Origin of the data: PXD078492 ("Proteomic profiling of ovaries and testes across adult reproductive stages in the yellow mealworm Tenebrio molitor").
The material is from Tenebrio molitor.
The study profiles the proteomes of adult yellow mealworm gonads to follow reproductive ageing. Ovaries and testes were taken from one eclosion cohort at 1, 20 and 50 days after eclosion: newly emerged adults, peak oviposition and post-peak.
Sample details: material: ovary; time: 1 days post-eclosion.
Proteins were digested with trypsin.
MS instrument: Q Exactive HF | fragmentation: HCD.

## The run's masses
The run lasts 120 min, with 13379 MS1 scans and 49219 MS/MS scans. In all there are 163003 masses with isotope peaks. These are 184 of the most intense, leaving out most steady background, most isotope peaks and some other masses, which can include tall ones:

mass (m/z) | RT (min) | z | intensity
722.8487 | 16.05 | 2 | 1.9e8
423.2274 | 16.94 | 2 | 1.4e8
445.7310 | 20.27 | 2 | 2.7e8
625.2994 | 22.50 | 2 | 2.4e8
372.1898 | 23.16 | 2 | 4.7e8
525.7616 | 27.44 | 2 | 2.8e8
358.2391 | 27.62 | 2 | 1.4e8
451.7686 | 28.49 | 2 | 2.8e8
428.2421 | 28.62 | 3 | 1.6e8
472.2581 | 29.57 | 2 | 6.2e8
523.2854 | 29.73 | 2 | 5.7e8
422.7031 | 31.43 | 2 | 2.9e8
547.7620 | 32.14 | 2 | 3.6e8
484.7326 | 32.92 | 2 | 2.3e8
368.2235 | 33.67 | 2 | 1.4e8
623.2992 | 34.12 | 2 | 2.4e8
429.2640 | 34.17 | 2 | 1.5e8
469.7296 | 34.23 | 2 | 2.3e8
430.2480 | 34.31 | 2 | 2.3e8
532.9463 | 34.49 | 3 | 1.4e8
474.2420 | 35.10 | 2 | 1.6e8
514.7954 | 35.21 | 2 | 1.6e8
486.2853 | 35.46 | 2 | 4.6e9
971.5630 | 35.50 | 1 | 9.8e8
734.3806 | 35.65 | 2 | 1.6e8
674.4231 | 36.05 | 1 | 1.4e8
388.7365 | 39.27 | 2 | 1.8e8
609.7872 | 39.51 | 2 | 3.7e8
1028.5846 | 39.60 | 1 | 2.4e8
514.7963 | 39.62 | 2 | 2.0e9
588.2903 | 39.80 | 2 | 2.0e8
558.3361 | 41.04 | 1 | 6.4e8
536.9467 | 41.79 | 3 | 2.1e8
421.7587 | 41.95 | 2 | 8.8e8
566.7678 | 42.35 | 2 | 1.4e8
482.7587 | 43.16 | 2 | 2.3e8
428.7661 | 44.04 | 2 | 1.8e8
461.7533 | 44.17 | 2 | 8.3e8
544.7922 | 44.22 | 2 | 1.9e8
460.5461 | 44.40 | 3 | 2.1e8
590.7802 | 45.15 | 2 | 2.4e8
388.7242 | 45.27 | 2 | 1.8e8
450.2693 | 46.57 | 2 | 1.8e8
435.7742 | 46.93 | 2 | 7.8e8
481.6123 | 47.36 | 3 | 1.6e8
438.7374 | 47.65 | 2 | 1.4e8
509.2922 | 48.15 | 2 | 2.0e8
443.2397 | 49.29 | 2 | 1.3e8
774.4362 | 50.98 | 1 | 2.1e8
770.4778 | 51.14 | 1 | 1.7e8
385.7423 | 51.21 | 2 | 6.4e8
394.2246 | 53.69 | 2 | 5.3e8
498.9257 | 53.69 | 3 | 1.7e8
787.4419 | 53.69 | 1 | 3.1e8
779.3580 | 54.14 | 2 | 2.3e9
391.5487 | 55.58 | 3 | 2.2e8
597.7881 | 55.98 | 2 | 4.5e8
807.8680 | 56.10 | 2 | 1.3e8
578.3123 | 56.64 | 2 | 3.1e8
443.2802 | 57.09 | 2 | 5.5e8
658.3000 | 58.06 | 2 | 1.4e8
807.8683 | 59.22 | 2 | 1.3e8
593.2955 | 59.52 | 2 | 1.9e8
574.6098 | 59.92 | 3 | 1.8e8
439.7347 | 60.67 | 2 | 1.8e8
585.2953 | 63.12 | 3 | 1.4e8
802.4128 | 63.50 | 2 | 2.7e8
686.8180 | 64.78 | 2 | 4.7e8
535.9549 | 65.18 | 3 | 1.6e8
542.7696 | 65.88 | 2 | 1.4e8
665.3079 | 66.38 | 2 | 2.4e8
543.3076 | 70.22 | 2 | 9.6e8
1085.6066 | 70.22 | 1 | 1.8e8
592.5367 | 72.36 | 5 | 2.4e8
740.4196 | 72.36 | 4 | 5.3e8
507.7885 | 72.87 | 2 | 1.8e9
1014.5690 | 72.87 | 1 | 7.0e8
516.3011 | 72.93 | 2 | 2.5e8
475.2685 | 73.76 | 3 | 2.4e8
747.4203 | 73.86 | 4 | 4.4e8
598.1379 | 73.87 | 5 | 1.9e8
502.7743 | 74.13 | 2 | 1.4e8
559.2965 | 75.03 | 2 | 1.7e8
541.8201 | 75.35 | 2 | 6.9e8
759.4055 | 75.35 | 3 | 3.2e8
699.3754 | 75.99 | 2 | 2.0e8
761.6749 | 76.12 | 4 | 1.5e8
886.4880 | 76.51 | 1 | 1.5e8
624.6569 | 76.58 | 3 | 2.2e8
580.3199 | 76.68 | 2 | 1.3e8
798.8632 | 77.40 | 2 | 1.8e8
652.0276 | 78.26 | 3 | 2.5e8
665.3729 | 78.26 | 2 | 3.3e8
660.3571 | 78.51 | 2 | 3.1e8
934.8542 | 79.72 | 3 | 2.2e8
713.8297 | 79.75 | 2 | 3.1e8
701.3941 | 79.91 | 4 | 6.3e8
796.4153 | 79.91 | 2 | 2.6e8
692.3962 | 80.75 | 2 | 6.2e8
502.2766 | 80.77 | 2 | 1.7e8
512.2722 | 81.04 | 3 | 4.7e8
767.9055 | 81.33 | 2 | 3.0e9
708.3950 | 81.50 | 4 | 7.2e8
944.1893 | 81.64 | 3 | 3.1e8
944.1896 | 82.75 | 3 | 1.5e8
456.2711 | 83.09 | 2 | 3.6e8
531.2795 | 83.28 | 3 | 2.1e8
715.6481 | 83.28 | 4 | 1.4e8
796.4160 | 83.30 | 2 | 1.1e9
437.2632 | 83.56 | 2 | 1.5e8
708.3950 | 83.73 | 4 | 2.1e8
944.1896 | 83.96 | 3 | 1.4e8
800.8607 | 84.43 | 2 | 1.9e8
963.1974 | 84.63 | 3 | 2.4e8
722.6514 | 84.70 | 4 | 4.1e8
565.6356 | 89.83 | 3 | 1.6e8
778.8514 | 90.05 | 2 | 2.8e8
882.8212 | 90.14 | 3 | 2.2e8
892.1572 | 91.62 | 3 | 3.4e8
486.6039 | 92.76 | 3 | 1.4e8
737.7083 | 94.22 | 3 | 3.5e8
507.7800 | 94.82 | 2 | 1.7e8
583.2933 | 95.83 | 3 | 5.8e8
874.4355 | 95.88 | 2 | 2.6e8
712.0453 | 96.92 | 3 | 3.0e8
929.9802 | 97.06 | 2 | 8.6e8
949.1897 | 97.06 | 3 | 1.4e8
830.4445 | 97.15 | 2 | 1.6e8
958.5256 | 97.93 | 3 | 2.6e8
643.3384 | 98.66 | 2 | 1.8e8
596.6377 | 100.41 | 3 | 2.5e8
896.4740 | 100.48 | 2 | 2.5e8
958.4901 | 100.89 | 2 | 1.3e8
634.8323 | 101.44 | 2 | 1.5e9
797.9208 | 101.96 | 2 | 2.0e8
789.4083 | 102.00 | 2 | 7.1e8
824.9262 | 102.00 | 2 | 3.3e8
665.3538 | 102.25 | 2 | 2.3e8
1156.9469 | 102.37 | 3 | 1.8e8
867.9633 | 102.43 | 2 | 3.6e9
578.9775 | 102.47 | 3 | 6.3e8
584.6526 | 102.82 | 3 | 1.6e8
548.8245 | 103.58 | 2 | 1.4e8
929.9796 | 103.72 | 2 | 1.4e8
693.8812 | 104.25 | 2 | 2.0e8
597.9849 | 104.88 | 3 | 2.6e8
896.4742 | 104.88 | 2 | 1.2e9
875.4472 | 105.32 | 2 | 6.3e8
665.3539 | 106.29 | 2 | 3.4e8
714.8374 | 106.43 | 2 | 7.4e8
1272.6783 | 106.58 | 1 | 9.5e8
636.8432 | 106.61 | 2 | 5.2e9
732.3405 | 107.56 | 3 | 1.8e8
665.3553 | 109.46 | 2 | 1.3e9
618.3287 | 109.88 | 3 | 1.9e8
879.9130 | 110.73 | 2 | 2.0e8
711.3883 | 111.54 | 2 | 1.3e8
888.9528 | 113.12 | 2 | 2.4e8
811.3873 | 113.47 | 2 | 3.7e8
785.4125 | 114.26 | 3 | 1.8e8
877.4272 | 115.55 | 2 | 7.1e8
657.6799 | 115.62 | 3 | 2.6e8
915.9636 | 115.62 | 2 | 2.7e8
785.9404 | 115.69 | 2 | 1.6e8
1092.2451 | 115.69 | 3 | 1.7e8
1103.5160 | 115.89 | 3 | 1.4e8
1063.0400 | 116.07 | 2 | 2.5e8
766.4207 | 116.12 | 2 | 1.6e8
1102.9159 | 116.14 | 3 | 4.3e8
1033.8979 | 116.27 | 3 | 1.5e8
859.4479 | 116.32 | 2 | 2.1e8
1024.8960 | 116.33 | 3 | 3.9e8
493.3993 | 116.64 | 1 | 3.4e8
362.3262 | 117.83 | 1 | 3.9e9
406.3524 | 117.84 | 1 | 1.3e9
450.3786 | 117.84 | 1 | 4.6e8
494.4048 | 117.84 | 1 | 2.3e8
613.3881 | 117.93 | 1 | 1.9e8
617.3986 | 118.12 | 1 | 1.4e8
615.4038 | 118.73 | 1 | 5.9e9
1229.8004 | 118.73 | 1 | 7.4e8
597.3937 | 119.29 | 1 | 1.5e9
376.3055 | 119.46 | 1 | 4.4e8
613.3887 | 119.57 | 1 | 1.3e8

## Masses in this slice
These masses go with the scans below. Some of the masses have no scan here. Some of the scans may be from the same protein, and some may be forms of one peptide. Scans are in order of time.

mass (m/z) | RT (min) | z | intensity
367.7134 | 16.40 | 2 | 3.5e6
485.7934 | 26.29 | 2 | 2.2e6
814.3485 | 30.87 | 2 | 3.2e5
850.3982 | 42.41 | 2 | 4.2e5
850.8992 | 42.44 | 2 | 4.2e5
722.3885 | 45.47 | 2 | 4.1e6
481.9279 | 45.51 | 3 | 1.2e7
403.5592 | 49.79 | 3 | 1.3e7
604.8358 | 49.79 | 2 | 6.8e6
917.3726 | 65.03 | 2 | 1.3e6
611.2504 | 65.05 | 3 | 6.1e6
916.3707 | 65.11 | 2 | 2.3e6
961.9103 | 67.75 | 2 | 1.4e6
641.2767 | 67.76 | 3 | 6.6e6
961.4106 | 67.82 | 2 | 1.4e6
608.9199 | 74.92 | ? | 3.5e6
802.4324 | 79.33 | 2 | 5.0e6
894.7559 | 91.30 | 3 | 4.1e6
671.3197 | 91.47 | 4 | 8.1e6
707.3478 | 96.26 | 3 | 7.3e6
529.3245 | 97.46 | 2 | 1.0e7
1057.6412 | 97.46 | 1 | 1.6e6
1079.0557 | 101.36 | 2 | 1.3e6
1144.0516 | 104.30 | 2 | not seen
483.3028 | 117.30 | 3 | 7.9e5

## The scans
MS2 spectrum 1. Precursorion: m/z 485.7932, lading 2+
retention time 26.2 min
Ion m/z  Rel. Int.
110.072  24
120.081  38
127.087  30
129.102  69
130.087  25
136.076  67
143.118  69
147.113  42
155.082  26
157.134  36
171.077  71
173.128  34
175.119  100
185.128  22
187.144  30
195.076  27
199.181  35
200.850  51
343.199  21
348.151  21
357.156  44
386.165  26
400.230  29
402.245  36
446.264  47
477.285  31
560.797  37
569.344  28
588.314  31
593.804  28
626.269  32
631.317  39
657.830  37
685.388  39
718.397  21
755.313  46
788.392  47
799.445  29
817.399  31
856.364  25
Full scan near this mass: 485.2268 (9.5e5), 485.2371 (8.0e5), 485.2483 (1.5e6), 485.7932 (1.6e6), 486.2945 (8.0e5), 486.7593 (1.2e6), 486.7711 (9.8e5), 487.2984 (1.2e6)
Candidate peptides: {"RILADNLR": "90%"}
Fragment ions:
175.119	y1
402.245	y3
588.314	y5
569.344	b5
477.285	prec-NH3^2

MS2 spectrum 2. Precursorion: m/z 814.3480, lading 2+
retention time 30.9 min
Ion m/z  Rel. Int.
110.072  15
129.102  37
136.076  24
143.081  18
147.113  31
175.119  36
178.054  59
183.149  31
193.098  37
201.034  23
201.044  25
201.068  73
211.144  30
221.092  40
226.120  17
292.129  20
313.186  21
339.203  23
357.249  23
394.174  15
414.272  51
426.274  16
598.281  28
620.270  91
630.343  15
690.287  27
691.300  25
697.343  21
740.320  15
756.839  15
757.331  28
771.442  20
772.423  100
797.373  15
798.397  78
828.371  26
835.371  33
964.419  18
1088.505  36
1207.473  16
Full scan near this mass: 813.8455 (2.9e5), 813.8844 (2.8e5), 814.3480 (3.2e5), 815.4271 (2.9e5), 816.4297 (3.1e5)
Candidate peptides: {"GYASC[+57.0215]PYHSDINDK isolated at M+1": "80%"}
Fragment ions:
147.113	y1
1088.505	y9
221.092	b2
292.129	b3
129.102	y1-H2O
193.098	a2
110.072	imm(H)
136.076	imm(Y)

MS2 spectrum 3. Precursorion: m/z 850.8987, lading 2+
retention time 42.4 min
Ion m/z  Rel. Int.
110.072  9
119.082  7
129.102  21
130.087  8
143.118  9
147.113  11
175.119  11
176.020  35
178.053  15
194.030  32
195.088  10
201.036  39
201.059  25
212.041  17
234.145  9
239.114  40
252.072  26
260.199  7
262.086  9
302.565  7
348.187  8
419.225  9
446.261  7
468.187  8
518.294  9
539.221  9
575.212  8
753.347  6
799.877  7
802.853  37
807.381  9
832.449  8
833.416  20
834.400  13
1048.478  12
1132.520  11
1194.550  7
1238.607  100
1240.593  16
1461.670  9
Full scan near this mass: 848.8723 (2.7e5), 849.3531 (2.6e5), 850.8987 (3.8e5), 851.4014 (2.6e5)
Candidate peptides: {"THNDALTNAEDVANSK isolated at M+1": "99%"}
Fragment ions:
147.113	y1
234.145	y2
348.187	y3
419.225	y4
518.294	y5
1048.478	y10
1461.670	y14
799.877	y15^2
239.114	b2
468.187	b4
539.221	b5
753.347	b7
129.102	y1-H2O
130.087	y1-NH3
110.072	imm(H)

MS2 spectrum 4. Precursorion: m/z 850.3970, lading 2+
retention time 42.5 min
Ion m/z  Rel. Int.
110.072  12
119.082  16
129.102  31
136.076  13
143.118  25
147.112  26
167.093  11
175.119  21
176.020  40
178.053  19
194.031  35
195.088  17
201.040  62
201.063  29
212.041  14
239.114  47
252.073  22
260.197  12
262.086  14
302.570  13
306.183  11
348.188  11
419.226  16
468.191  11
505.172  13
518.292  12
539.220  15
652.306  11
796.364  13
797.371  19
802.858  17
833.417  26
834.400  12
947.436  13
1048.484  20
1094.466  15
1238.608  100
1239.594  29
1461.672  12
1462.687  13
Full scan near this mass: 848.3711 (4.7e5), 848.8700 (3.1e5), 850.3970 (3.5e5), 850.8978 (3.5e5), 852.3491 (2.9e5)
Candidate peptides: {"THNDALTNAEDVANSK": "99%"}
Fragment ions:
147.112	y1
348.188	y3
419.226	y4
518.292	y5
947.436	y9
1048.484	y10
1461.672	y14
239.114	b2
468.191	b4
539.220	b5
652.306	b6
129.102	y1-H2O
110.072	imm(H)
1462.687	y14+i

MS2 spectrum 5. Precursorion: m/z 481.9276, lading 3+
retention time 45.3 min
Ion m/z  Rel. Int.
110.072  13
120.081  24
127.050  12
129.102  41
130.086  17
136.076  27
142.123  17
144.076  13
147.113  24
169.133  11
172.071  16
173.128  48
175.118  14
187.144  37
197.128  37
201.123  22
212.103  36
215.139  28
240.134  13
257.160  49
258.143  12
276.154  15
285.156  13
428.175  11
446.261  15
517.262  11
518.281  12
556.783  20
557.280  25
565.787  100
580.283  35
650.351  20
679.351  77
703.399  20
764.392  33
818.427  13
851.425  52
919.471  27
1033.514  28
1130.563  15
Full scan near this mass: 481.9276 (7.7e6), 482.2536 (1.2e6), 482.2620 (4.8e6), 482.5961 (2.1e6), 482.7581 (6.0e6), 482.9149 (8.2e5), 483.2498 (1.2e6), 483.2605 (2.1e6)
Candidate peptides: {"LTVPNTDGKLEEK": "99%"}
Fragment ions:
147.113	y1
276.154	y2
518.281	y4
703.399	y6
818.427	y7
919.471	y8
1033.514	y9
517.262	y9^2
1130.563	y10
565.787	y10^2
215.139	b2
129.102	y1-H2O
130.086	y1-NH3
258.143	y2-H2O
556.783	y10-H2O^2
557.280	y10-NH3^2
197.128	b2-H2O
187.144	a2
173.128	internal-TV-CO
201.123	internal-TV
212.103	internal-PN
428.175	internal-PNTD

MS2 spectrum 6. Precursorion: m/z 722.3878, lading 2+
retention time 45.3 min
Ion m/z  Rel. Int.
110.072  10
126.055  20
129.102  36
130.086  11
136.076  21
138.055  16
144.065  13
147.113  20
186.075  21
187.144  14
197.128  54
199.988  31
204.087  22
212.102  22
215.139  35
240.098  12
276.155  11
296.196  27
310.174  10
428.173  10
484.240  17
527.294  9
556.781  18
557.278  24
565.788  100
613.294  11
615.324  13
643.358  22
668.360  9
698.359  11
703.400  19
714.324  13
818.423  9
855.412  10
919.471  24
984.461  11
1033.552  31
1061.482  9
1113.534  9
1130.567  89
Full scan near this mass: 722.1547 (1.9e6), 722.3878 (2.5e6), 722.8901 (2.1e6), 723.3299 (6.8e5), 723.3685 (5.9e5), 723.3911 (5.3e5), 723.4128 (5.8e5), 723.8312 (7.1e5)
The same neutral mass as scan 5, at another charge and at about the same time. Shared peaks include scan 5's b2, y1, y2, y6, y7, y8, y10 and y10^2.
Candidate peptides: {"LTVPNTDGKLEEK": "99%"}
Fragment ions:
147.113	y1
276.155	y2
703.400	y6
818.423	y7
919.471	y8
1130.567	y10
565.788	y10^2
615.324	y11^2
215.139	b2
129.102	y1-H2O
130.086	y1-NH3
1113.534	y10-NH3
556.781	y10-H2O^2
557.278	y10-NH3^2
197.128	b2-H2O
296.196	b3-H2O
187.144	a2
212.102	internal-PN
613.294	internal-PNTDGK

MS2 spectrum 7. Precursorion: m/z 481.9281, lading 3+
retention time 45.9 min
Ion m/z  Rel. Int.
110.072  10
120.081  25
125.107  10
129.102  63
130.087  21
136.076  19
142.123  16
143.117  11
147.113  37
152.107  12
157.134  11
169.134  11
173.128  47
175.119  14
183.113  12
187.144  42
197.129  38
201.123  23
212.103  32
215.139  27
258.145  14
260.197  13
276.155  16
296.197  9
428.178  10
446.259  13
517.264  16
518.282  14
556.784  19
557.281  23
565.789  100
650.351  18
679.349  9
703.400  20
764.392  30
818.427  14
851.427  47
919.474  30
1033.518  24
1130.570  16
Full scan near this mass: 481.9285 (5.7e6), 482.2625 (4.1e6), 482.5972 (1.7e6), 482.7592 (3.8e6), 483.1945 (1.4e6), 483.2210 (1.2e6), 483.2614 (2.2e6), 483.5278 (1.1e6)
The same neutral mass as scan 6, at another charge. Shared peaks include that scan's b2, y1, y2, y6, y7, y8, y10 and y10^2.
Candidate peptides: {"LTVPNTDGKLEEK": "99%"}
Fragment ions:
147.113	y1
276.155	y2
518.282	y4
703.400	y6
818.427	y7
919.474	y8
1033.518	y9
517.264	y9^2
1130.570	y10
565.789	y10^2
215.139	b2
129.102	y1-H2O
130.087	y1-NH3
258.145	y2-H2O
556.784	y10-H2O^2
557.281	y10-NH3^2
197.129	b2-H2O
296.197	b3-H2O
187.144	a2
212.103	internal-PN
428.178	internal-PNTD
Likely co-fragmented peptide: LSNGFGEIK, 2+, precursor 482.76. Ions: b2 201.123, y2 260.197, y4 446.259, y6 650.351, y7 764.392, y8 851.427

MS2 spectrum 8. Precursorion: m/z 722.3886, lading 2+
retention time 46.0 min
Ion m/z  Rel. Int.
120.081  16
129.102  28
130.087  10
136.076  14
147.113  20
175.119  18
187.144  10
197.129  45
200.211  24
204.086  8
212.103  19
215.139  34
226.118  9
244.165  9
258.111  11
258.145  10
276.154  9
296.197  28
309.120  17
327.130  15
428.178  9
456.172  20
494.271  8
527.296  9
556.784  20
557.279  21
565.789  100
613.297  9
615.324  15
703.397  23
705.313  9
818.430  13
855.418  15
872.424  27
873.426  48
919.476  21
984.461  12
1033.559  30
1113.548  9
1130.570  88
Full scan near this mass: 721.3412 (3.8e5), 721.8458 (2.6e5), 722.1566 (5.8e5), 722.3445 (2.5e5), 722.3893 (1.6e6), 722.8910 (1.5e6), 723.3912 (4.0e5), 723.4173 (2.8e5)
Same neutral mass as scan 7, in a different charge state and at about the same time. Shared peaks include that scan's b2, y1, y2, y6, y7, y8, y10 and y10^2.
Candidate peptides: {"LTVPNTDGKLEEK": "99%"}
Fragment ions:
147.113	y1
276.154	y2
703.397	y6
818.430	y7
919.476	y8
1130.570	y10
565.789	y10^2
615.324	y11^2
215.139	b2
129.102	y1-H2O
130.087	y1-NH3
258.145	y2-H2O
1113.548	y10-NH3
556.784	y10-H2O^2
557.279	y10-NH3^2
197.129	b2-H2O
296.197	b3-H2O
187.144	a2
212.103	internal-PN
428.178	internal-PNTD
613.297	internal-PNTDGK

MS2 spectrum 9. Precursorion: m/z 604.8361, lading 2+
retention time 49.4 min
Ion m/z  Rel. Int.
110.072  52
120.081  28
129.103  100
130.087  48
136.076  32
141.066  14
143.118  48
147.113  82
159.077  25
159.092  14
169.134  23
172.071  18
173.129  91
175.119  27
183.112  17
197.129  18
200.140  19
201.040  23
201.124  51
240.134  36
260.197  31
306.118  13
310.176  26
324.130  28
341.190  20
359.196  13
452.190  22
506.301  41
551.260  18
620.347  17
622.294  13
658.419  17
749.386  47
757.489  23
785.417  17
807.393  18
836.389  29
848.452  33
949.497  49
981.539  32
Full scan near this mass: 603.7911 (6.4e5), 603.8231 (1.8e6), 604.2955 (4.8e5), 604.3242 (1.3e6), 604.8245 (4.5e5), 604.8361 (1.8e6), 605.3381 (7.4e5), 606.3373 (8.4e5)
Candidate peptides: {"ADHQVAVDILK": "99%"}
Fragment ions:
147.113	y1
260.197	y2
658.419	y6
757.489	y7
324.130	b3
452.190	b4
551.260	b5
622.294	b6
836.389	b8
129.103	y1-H2O
130.087	y1-NH3
306.118	b3-H2O
159.077	a2
110.072	imm(H)

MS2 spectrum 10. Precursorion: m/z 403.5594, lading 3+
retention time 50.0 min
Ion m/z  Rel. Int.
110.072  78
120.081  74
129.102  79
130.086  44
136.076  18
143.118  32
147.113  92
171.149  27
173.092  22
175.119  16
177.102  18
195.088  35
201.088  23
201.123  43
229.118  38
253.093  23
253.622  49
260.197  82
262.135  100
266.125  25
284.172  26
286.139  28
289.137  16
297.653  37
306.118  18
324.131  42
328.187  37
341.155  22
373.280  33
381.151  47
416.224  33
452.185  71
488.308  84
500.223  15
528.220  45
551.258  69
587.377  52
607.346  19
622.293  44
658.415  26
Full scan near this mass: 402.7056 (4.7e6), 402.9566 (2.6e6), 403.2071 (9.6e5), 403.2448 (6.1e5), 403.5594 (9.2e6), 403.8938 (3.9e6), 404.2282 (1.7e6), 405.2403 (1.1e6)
The same neutral mass as scan 9, in a different charge state. The peaks in common include that scan's b3, b4, b5, b6, y1, y2 and y6.
Candidate peptides: {"ADHQVAVDILK": "99%"}
Fragment ions:
147.113	y1
260.197	y2
373.280	y3
488.308	y4
587.377	y5
658.415	y6
324.131	b3
452.185	b4
551.258	b5
622.293	b6
129.102	y1-H2O
130.086	y1-NH3
306.118	b3-H2O
201.123	internal-DI-CO
229.118	internal-DI
253.093	internal-DH
266.125	internal-HQ
286.139	internal-AVD
328.187	internal-VDI
381.151	internal-DHQ
110.072	imm(H)

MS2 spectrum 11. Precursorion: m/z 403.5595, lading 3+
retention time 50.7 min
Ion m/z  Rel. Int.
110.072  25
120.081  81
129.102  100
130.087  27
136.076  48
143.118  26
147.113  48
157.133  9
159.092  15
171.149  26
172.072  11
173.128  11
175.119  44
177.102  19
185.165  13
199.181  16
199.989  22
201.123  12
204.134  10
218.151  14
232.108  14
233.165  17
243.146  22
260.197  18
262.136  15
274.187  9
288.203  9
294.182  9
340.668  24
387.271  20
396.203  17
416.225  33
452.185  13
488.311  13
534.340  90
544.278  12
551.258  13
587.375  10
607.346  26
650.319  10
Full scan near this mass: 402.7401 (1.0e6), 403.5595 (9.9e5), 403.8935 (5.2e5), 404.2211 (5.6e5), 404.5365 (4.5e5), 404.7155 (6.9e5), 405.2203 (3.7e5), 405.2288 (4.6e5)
The same precursor as scan 10. The peaks in common include that scan's b4, b5, y1, y2, y4 and y5.
Candidate peptides: {"ADHQVAVDILK": "99%"}
Fragment ions:
147.113	y1
260.197	y2
488.311	y4
587.375	y5
452.185	b4
551.258	b5
129.102	y1-H2O
130.087	y1-NH3
110.072	imm(H)

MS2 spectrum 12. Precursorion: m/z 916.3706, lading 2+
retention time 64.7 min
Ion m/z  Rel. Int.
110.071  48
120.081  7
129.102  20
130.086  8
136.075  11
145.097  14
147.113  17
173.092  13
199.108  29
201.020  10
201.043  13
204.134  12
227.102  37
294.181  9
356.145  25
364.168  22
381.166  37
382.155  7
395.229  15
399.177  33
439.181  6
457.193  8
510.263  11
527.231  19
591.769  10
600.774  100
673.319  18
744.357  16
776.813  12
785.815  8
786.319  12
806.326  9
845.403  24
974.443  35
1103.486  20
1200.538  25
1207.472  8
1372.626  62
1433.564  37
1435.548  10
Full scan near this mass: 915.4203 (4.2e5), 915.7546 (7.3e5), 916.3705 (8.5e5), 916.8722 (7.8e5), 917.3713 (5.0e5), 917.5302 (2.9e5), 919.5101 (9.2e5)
Candidate peptides: {"NFHPEC[+57.0215]FNC[+57.0215]VYC[+57.0215]GK": "99%"}
Fragment ions:
147.113	y1
204.134	y2
364.168	y3
527.231	y4
786.319	y6
1207.472	y9
1433.564	y11
785.815	y12^2
399.177	b3
129.102	y1-H2O
130.086	y1-NH3
776.813	y12-H2O^2
381.166	b3-H2O
382.155	b3-NH3
110.071	imm(H)
120.081	imm(F)
136.075	imm(Y)

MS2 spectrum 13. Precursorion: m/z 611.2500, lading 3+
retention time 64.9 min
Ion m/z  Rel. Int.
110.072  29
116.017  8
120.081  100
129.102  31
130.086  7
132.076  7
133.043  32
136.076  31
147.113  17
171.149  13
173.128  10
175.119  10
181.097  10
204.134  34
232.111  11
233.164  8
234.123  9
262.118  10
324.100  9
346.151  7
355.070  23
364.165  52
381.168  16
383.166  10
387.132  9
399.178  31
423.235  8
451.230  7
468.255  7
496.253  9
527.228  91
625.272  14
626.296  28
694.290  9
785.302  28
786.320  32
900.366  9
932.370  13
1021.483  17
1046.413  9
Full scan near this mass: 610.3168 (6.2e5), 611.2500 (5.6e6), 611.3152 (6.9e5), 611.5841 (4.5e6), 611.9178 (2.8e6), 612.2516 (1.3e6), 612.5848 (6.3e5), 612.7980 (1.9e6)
The same neutral mass as scan 12, at another charge and at about the same time. Recurring here: scan 12's b3, y1, y2, y3, y4 and y6.
Candidate peptides: {"NFHPEC[+57.0215]FNC[+57.0215]VYC[+57.0215]GK": "99%"}
Fragment ions:
147.113	y1
204.134	y2
364.165	y3
527.228	y4
626.296	y5
786.320	y6
900.366	y7
262.118	b2
399.178	b3
625.272	b5
785.302	b6
932.370	b7
1046.413	b8
129.102	y1-H2O
130.086	y1-NH3
346.151	y3-H2O
381.168	b3-H2O
234.123	a2
324.100	internal-YC[+57.0215]
387.132	internal-PEC[+57.0215]
110.072	imm(H)
120.081	imm(F)
133.043	imm(C(cam))
136.076	imm(Y)

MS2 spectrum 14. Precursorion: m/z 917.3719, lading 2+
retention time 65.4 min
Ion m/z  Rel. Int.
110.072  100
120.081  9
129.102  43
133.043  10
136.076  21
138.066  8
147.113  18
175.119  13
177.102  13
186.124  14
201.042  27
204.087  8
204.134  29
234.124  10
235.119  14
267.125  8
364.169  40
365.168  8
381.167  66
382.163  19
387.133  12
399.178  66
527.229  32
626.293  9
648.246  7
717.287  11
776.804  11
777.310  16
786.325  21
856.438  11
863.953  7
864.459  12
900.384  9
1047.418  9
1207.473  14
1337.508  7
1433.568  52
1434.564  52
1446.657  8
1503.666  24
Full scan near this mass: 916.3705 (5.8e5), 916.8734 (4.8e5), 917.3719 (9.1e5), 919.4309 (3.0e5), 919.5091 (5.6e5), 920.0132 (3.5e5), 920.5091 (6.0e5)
Candidate peptides: {"NFHPEC[+57.0215]FNC[+57.0215]VYC[+57.0215]GK isolated at M+2": "99%"}
Fragment ions:
147.113	y1
204.134	y2
364.169	y3
527.229	y4
626.293	y5
786.325	y6
900.384	y7
1207.473	y9
1433.568	y11
717.287	y11^2
399.178	b3
129.102	y1-H2O
186.124	y2-H2O
776.804	y12-H2O^2
777.310	y12-NH3^2
381.167	b3-H2O
234.124	a2
235.119	internal-HP
387.133	internal-PEC[+57.0215]
648.246	internal-PEC[+57.0215]FN
110.072	imm(H)
120.081	imm(F)
133.043	imm(C(cam))
136.076	imm(Y)
1434.564	y11+i

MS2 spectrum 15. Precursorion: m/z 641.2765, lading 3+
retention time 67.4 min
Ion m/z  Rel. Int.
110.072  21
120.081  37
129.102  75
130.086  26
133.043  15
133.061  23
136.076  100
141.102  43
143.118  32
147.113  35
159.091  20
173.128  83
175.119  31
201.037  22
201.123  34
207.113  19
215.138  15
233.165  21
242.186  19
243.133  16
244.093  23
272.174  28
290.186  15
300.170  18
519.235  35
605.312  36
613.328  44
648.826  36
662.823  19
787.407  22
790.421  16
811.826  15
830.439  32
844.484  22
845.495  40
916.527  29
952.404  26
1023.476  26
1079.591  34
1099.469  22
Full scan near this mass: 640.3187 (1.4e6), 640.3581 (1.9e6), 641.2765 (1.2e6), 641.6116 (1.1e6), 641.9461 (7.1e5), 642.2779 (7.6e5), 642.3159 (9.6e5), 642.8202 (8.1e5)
Candidate peptides: {"IWC[+57.0215]PEHFTC[+57.0215]ATPSC[+57.0215]R": "90%"}
Fragment ions:
175.119	y1
519.235	y4
952.404	y8
1099.469	y9
811.826	y13^2
300.170	b2
272.174	a2
110.072	imm(H)
120.081	imm(F)
133.043	imm(C(cam))
159.091	imm(W)

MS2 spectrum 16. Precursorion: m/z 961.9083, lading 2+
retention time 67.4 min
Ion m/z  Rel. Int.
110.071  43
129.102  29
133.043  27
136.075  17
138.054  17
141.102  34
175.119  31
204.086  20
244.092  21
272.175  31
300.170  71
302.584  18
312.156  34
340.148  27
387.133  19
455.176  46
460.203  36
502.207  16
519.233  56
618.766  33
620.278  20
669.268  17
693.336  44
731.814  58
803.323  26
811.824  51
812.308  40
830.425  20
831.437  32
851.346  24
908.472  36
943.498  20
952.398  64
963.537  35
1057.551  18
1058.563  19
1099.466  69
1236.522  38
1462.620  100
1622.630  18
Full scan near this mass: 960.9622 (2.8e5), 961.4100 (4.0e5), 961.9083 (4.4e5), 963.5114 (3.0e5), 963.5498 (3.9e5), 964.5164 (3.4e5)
Candidate peptides: {"IWC[+57.0215]PEHFTC[+57.0215]ATPSC[+57.0215]R isolated at M+1": "99%"}
Fragment ions:
175.119	y1
519.233	y4
620.278	y5
851.346	y7
952.398	y8
1099.466	y9
1236.522	y10
618.766	y10^2
1462.620	y12
731.814	y12^2
811.824	y13^2
300.170	b2
460.203	b3
502.207	y4-NH3
803.323	y13-NH3^2
272.175	a2
387.133	internal-C[+57.0215]PE
110.071	imm(H)
133.043	imm(C(cam))

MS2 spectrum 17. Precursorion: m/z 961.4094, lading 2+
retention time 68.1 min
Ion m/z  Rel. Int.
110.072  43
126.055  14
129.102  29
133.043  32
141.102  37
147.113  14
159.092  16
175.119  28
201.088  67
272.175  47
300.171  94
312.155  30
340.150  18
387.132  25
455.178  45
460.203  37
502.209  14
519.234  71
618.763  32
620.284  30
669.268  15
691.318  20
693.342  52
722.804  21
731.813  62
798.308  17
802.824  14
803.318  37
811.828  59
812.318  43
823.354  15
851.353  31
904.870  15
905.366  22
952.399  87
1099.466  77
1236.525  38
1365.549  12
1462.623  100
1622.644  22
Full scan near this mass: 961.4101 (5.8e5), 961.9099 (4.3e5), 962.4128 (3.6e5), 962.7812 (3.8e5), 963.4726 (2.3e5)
The same neutral mass as scan 15, at another charge. The peaks in common include scan 15's b2, y1, y4, y8, y9 and y13^2.
Candidate peptides: {"IWC[+57.0215]PEHFTC[+57.0215]ATPSC[+57.0215]R": "99%"}
Fragment ions:
175.119	y1
519.234	y4
620.284	y5
691.318	y6
851.353	y7
952.399	y8
1099.466	y9
1236.525	y10
618.763	y10^2
1462.623	y12
731.813	y12^2
1622.644	y13
811.828	y13^2
904.870	y14^2
300.171	b2
460.203	b3
823.354	b6
502.209	y4-NH3
722.804	y12-H2O^2
802.824	y13-H2O^2
803.318	y13-NH3^2
272.175	a2
387.132	internal-C[+57.0215]PE
110.072	imm(H)
133.043	imm(C(cam))
159.092	imm(W)
905.366	y14^2+i

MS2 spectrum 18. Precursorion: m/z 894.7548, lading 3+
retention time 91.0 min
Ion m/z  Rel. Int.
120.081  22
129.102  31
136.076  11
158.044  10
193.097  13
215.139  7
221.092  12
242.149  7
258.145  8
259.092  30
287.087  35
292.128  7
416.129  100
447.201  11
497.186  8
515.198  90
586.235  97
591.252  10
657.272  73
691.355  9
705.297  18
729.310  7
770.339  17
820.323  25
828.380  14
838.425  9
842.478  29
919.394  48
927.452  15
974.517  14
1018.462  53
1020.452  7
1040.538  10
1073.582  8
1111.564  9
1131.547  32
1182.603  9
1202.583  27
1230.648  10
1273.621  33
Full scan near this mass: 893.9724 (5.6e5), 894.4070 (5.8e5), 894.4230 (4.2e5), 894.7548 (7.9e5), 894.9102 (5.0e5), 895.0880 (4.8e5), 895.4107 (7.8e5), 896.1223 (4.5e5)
Candidate peptides: {"GYASC[+57.0215]PYHSDINDKVTEELQNLK isolated at M+1": "55%"}
Fragment ions:
974.517	y8
1073.582	y9
221.092	b2
292.128	b3
129.102	y1-H2O
193.097	a2
136.076	imm(Y)

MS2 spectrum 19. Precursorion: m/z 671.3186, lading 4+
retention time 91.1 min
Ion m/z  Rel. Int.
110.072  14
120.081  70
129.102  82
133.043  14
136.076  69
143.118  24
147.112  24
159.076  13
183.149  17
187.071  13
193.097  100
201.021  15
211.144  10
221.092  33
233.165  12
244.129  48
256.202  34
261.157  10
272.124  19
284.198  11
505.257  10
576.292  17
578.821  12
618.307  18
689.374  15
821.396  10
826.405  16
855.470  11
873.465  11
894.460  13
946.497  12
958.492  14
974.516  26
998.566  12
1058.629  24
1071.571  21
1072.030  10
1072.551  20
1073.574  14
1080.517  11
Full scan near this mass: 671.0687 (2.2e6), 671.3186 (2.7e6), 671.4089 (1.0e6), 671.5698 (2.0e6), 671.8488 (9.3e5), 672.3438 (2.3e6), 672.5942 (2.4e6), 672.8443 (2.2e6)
Candidate peptides: {"GYASC[+57.0215]PYHSDINDKVTEELQNLK isolated at M+1": "90%"}
Fragment ions:
147.112	y1
873.465	y7
974.516	y8
1073.574	y9
1072.030	y18^2
221.092	b2
129.102	y1-H2O
193.097	a2
110.072	imm(H)
133.043	imm(C(cam))
136.076	imm(Y)

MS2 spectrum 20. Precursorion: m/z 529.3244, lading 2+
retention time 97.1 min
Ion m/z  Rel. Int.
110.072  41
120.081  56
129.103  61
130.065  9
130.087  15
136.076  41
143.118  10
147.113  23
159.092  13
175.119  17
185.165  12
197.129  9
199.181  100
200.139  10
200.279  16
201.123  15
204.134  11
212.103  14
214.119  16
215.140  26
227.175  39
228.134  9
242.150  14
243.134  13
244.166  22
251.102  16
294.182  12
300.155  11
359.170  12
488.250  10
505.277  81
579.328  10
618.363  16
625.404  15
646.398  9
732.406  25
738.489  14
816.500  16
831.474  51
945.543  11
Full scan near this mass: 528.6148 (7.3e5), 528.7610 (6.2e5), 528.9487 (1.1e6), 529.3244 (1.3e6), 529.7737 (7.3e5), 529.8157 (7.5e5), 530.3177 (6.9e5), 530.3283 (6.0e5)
Candidate peptides: {"LIVNLPNFK": "99%"}
Fragment ions:
147.113	y1
294.182	y2
505.277	y4
618.363	y5
732.406	y6
831.474	y7
227.175	b2
129.103	y1-H2O
130.087	y1-NH3
488.250	y4-NH3
199.181	a2
200.139	internal-NL-CO
212.103	internal-PN
214.119	internal-VN
228.134	internal-NL
359.170	internal-PNF
120.081	imm(F)

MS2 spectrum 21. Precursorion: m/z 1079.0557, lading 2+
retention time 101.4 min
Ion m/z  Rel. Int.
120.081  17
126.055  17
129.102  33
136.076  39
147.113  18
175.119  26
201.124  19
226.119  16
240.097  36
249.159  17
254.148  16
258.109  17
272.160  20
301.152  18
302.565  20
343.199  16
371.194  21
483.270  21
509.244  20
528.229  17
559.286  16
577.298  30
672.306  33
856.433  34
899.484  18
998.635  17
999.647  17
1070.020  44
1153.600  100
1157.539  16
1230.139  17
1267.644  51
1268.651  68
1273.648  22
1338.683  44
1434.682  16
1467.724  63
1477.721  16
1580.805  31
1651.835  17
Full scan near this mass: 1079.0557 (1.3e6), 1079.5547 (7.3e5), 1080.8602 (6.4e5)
Candidate peptides: {"LYTQAIEANPTVAIYYGNR": "99%"}
Fragment ions:
175.119	y1
509.244	y4
672.306	y5
856.433	y7
1153.600	y10
1267.644	y11
1338.683	y12
1467.724	y13
1580.805	y14
1651.835	y15
577.298	b5
559.286	b5-H2O
249.159	a2
201.124	internal-TV
254.148	internal-TVA-H2O
272.160	internal-TVA
301.152	internal-TQA
136.076	imm(Y)
1268.651	y11+i

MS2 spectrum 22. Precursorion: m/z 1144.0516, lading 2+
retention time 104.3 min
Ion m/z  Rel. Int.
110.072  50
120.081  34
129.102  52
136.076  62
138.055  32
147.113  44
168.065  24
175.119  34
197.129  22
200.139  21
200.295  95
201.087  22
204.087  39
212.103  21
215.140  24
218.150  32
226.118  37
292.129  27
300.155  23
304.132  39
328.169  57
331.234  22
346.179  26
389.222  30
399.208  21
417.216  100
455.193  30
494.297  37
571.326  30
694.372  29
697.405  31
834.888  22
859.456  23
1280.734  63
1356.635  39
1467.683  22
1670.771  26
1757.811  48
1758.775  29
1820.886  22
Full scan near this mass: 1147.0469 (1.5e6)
Candidate peptides: {"LTMAISGEQGDTNQFAEYIAK": "99%"}
Fragment ions:
147.113	y1
218.150	y2
331.234	y3
494.297	y4
694.372	y6
1356.635	y12
1670.771	y15
1757.811	y16
215.140	b2
346.179	b3
417.216	b4
129.102	y1-H2O
200.139	y2-H2O
1467.683	y13-NH3
197.129	b2-H2O
328.169	b3-H2O
399.208	b4-H2O
389.222	a4
201.087	internal-AE
304.132	internal-TMA
120.081	imm(F)
136.076	imm(Y)

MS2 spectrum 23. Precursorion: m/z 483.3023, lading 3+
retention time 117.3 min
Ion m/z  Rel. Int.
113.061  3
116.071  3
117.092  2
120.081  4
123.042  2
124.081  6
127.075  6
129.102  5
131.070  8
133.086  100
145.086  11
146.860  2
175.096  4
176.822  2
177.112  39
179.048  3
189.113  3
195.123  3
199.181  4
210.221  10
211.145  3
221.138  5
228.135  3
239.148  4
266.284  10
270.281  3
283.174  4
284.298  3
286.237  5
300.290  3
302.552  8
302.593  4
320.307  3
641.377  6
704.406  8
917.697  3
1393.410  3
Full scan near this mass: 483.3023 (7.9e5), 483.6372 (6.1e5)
Candidate peptides: no confident match

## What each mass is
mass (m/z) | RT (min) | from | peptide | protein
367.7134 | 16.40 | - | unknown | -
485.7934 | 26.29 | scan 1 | RILADNLR | Proteasome subunit beta (A0A8J6HER1)
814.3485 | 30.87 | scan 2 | GYASC[+57.0215]PYHSDINDK isolated at M+1 (uncertain) | Sex-regulated protein janus-A (A0A8J6HHM9), if the peptide is right
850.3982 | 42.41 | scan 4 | THNDALTNAEDVANSK | LIM zinc-binding domain-containing protein (A0A8J6LEK2)
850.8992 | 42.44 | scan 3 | THNDALTNAEDVANSK isolated at M+1 | LIM zinc-binding domain-containing protein (A0A8J6LEK2)
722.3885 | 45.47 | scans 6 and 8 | LTVPNTDGKLEEK | Sex-regulated protein janus-A (A0A8J6HHM9)
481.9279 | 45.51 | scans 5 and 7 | LTVPNTDGKLEEK | Sex-regulated protein janus-A (A0A8J6HHM9)
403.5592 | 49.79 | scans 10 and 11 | ADHQVAVDILK | Sex-regulated protein janus-A (A0A8J6HHM9)
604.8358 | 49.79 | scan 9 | ADHQVAVDILK | Sex-regulated protein janus-A (A0A8J6HHM9)
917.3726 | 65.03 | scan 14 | NFHPEC[+57.0215]FNC[+57.0215]VYC[+57.0215]GK isolated at M+2 | LIM zinc-binding domain-containing protein (A0A8J6LEK2)
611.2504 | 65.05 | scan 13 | NFHPEC[+57.0215]FNC[+57.0215]VYC[+57.0215]GK | LIM zinc-binding domain-containing protein (A0A8J6LEK2)
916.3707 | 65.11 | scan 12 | NFHPEC[+57.0215]FNC[+57.0215]VYC[+57.0215]GK | LIM zinc-binding domain-containing protein (A0A8J6LEK2)
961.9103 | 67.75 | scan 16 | IWC[+57.0215]PEHFTC[+57.0215]ATPSC[+57.0215]R isolated at M+1 | LIM zinc-binding domain-containing protein (A0A8J6LEK2)
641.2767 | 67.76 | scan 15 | IWC[+57.0215]PEHFTC[+57.0215]ATPSC[+57.0215]R | LIM zinc-binding domain-containing protein (A0A8J6LEK2)
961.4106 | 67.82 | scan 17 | IWC[+57.0215]PEHFTC[+57.0215]ATPSC[+57.0215]R | LIM zinc-binding domain-containing protein (A0A8J6LEK2)
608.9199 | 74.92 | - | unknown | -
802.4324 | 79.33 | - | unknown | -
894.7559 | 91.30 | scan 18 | GYASC[+57.0215]PYHSDINDKVTEELQNLK isolated at M+1 (uncertain) | Sex-regulated protein janus-A (A0A8J6HHM9), if the peptide is right
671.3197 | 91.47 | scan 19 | GYASC[+57.0215]PYHSDINDKVTEELQNLK isolated at M+1 | Sex-regulated protein janus-A (A0A8J6HHM9)
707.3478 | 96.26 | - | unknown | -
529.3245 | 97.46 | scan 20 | LIVNLPNFK | Proteasome subunit beta (A0A8J6HER1)
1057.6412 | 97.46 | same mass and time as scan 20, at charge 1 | LIVNLPNFK | Proteasome subunit beta (A0A8J6HER1)
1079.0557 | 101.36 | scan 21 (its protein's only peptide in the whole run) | LYTQAIEANPTVAIYYGNR | Serine/threonine-protein phosphatase 5 (A0A8J6H7C4) (rests on one peptide)
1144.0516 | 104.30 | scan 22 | LTMAISGEQGDTNQFAEYIAK | Proteasome subunit beta (A0A8J6HER1)
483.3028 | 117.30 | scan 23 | unknown | -

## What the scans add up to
- Scans 1, 20 and 22: 3 peptides of Proteasome subunit beta (GEV33_009462, A0A8J6HER1). These scans cover residues 24-44, 68-75 and 153-161 of its 183 residues.
- Scans 3, 4, 12, 13, 14, 15, 16 and 17: 3 peptides of LIM zinc-binding domain-containing protein (GEV33_002792, A0A8J6LEK2). These scans cover residues 35-50, 75-89 and 136-149 of its 231 residues.
- Scans 5, 6, 7, 8, 9, 10, 11 and 19: 3 peptides of Sex-regulated protein janus-A (GEV33_008263, A0A8J6HHM9). These scans cover residues 27-39, 44-66 and 105-115 of its 1013 residues. Scans 2 and 18 may belong here too.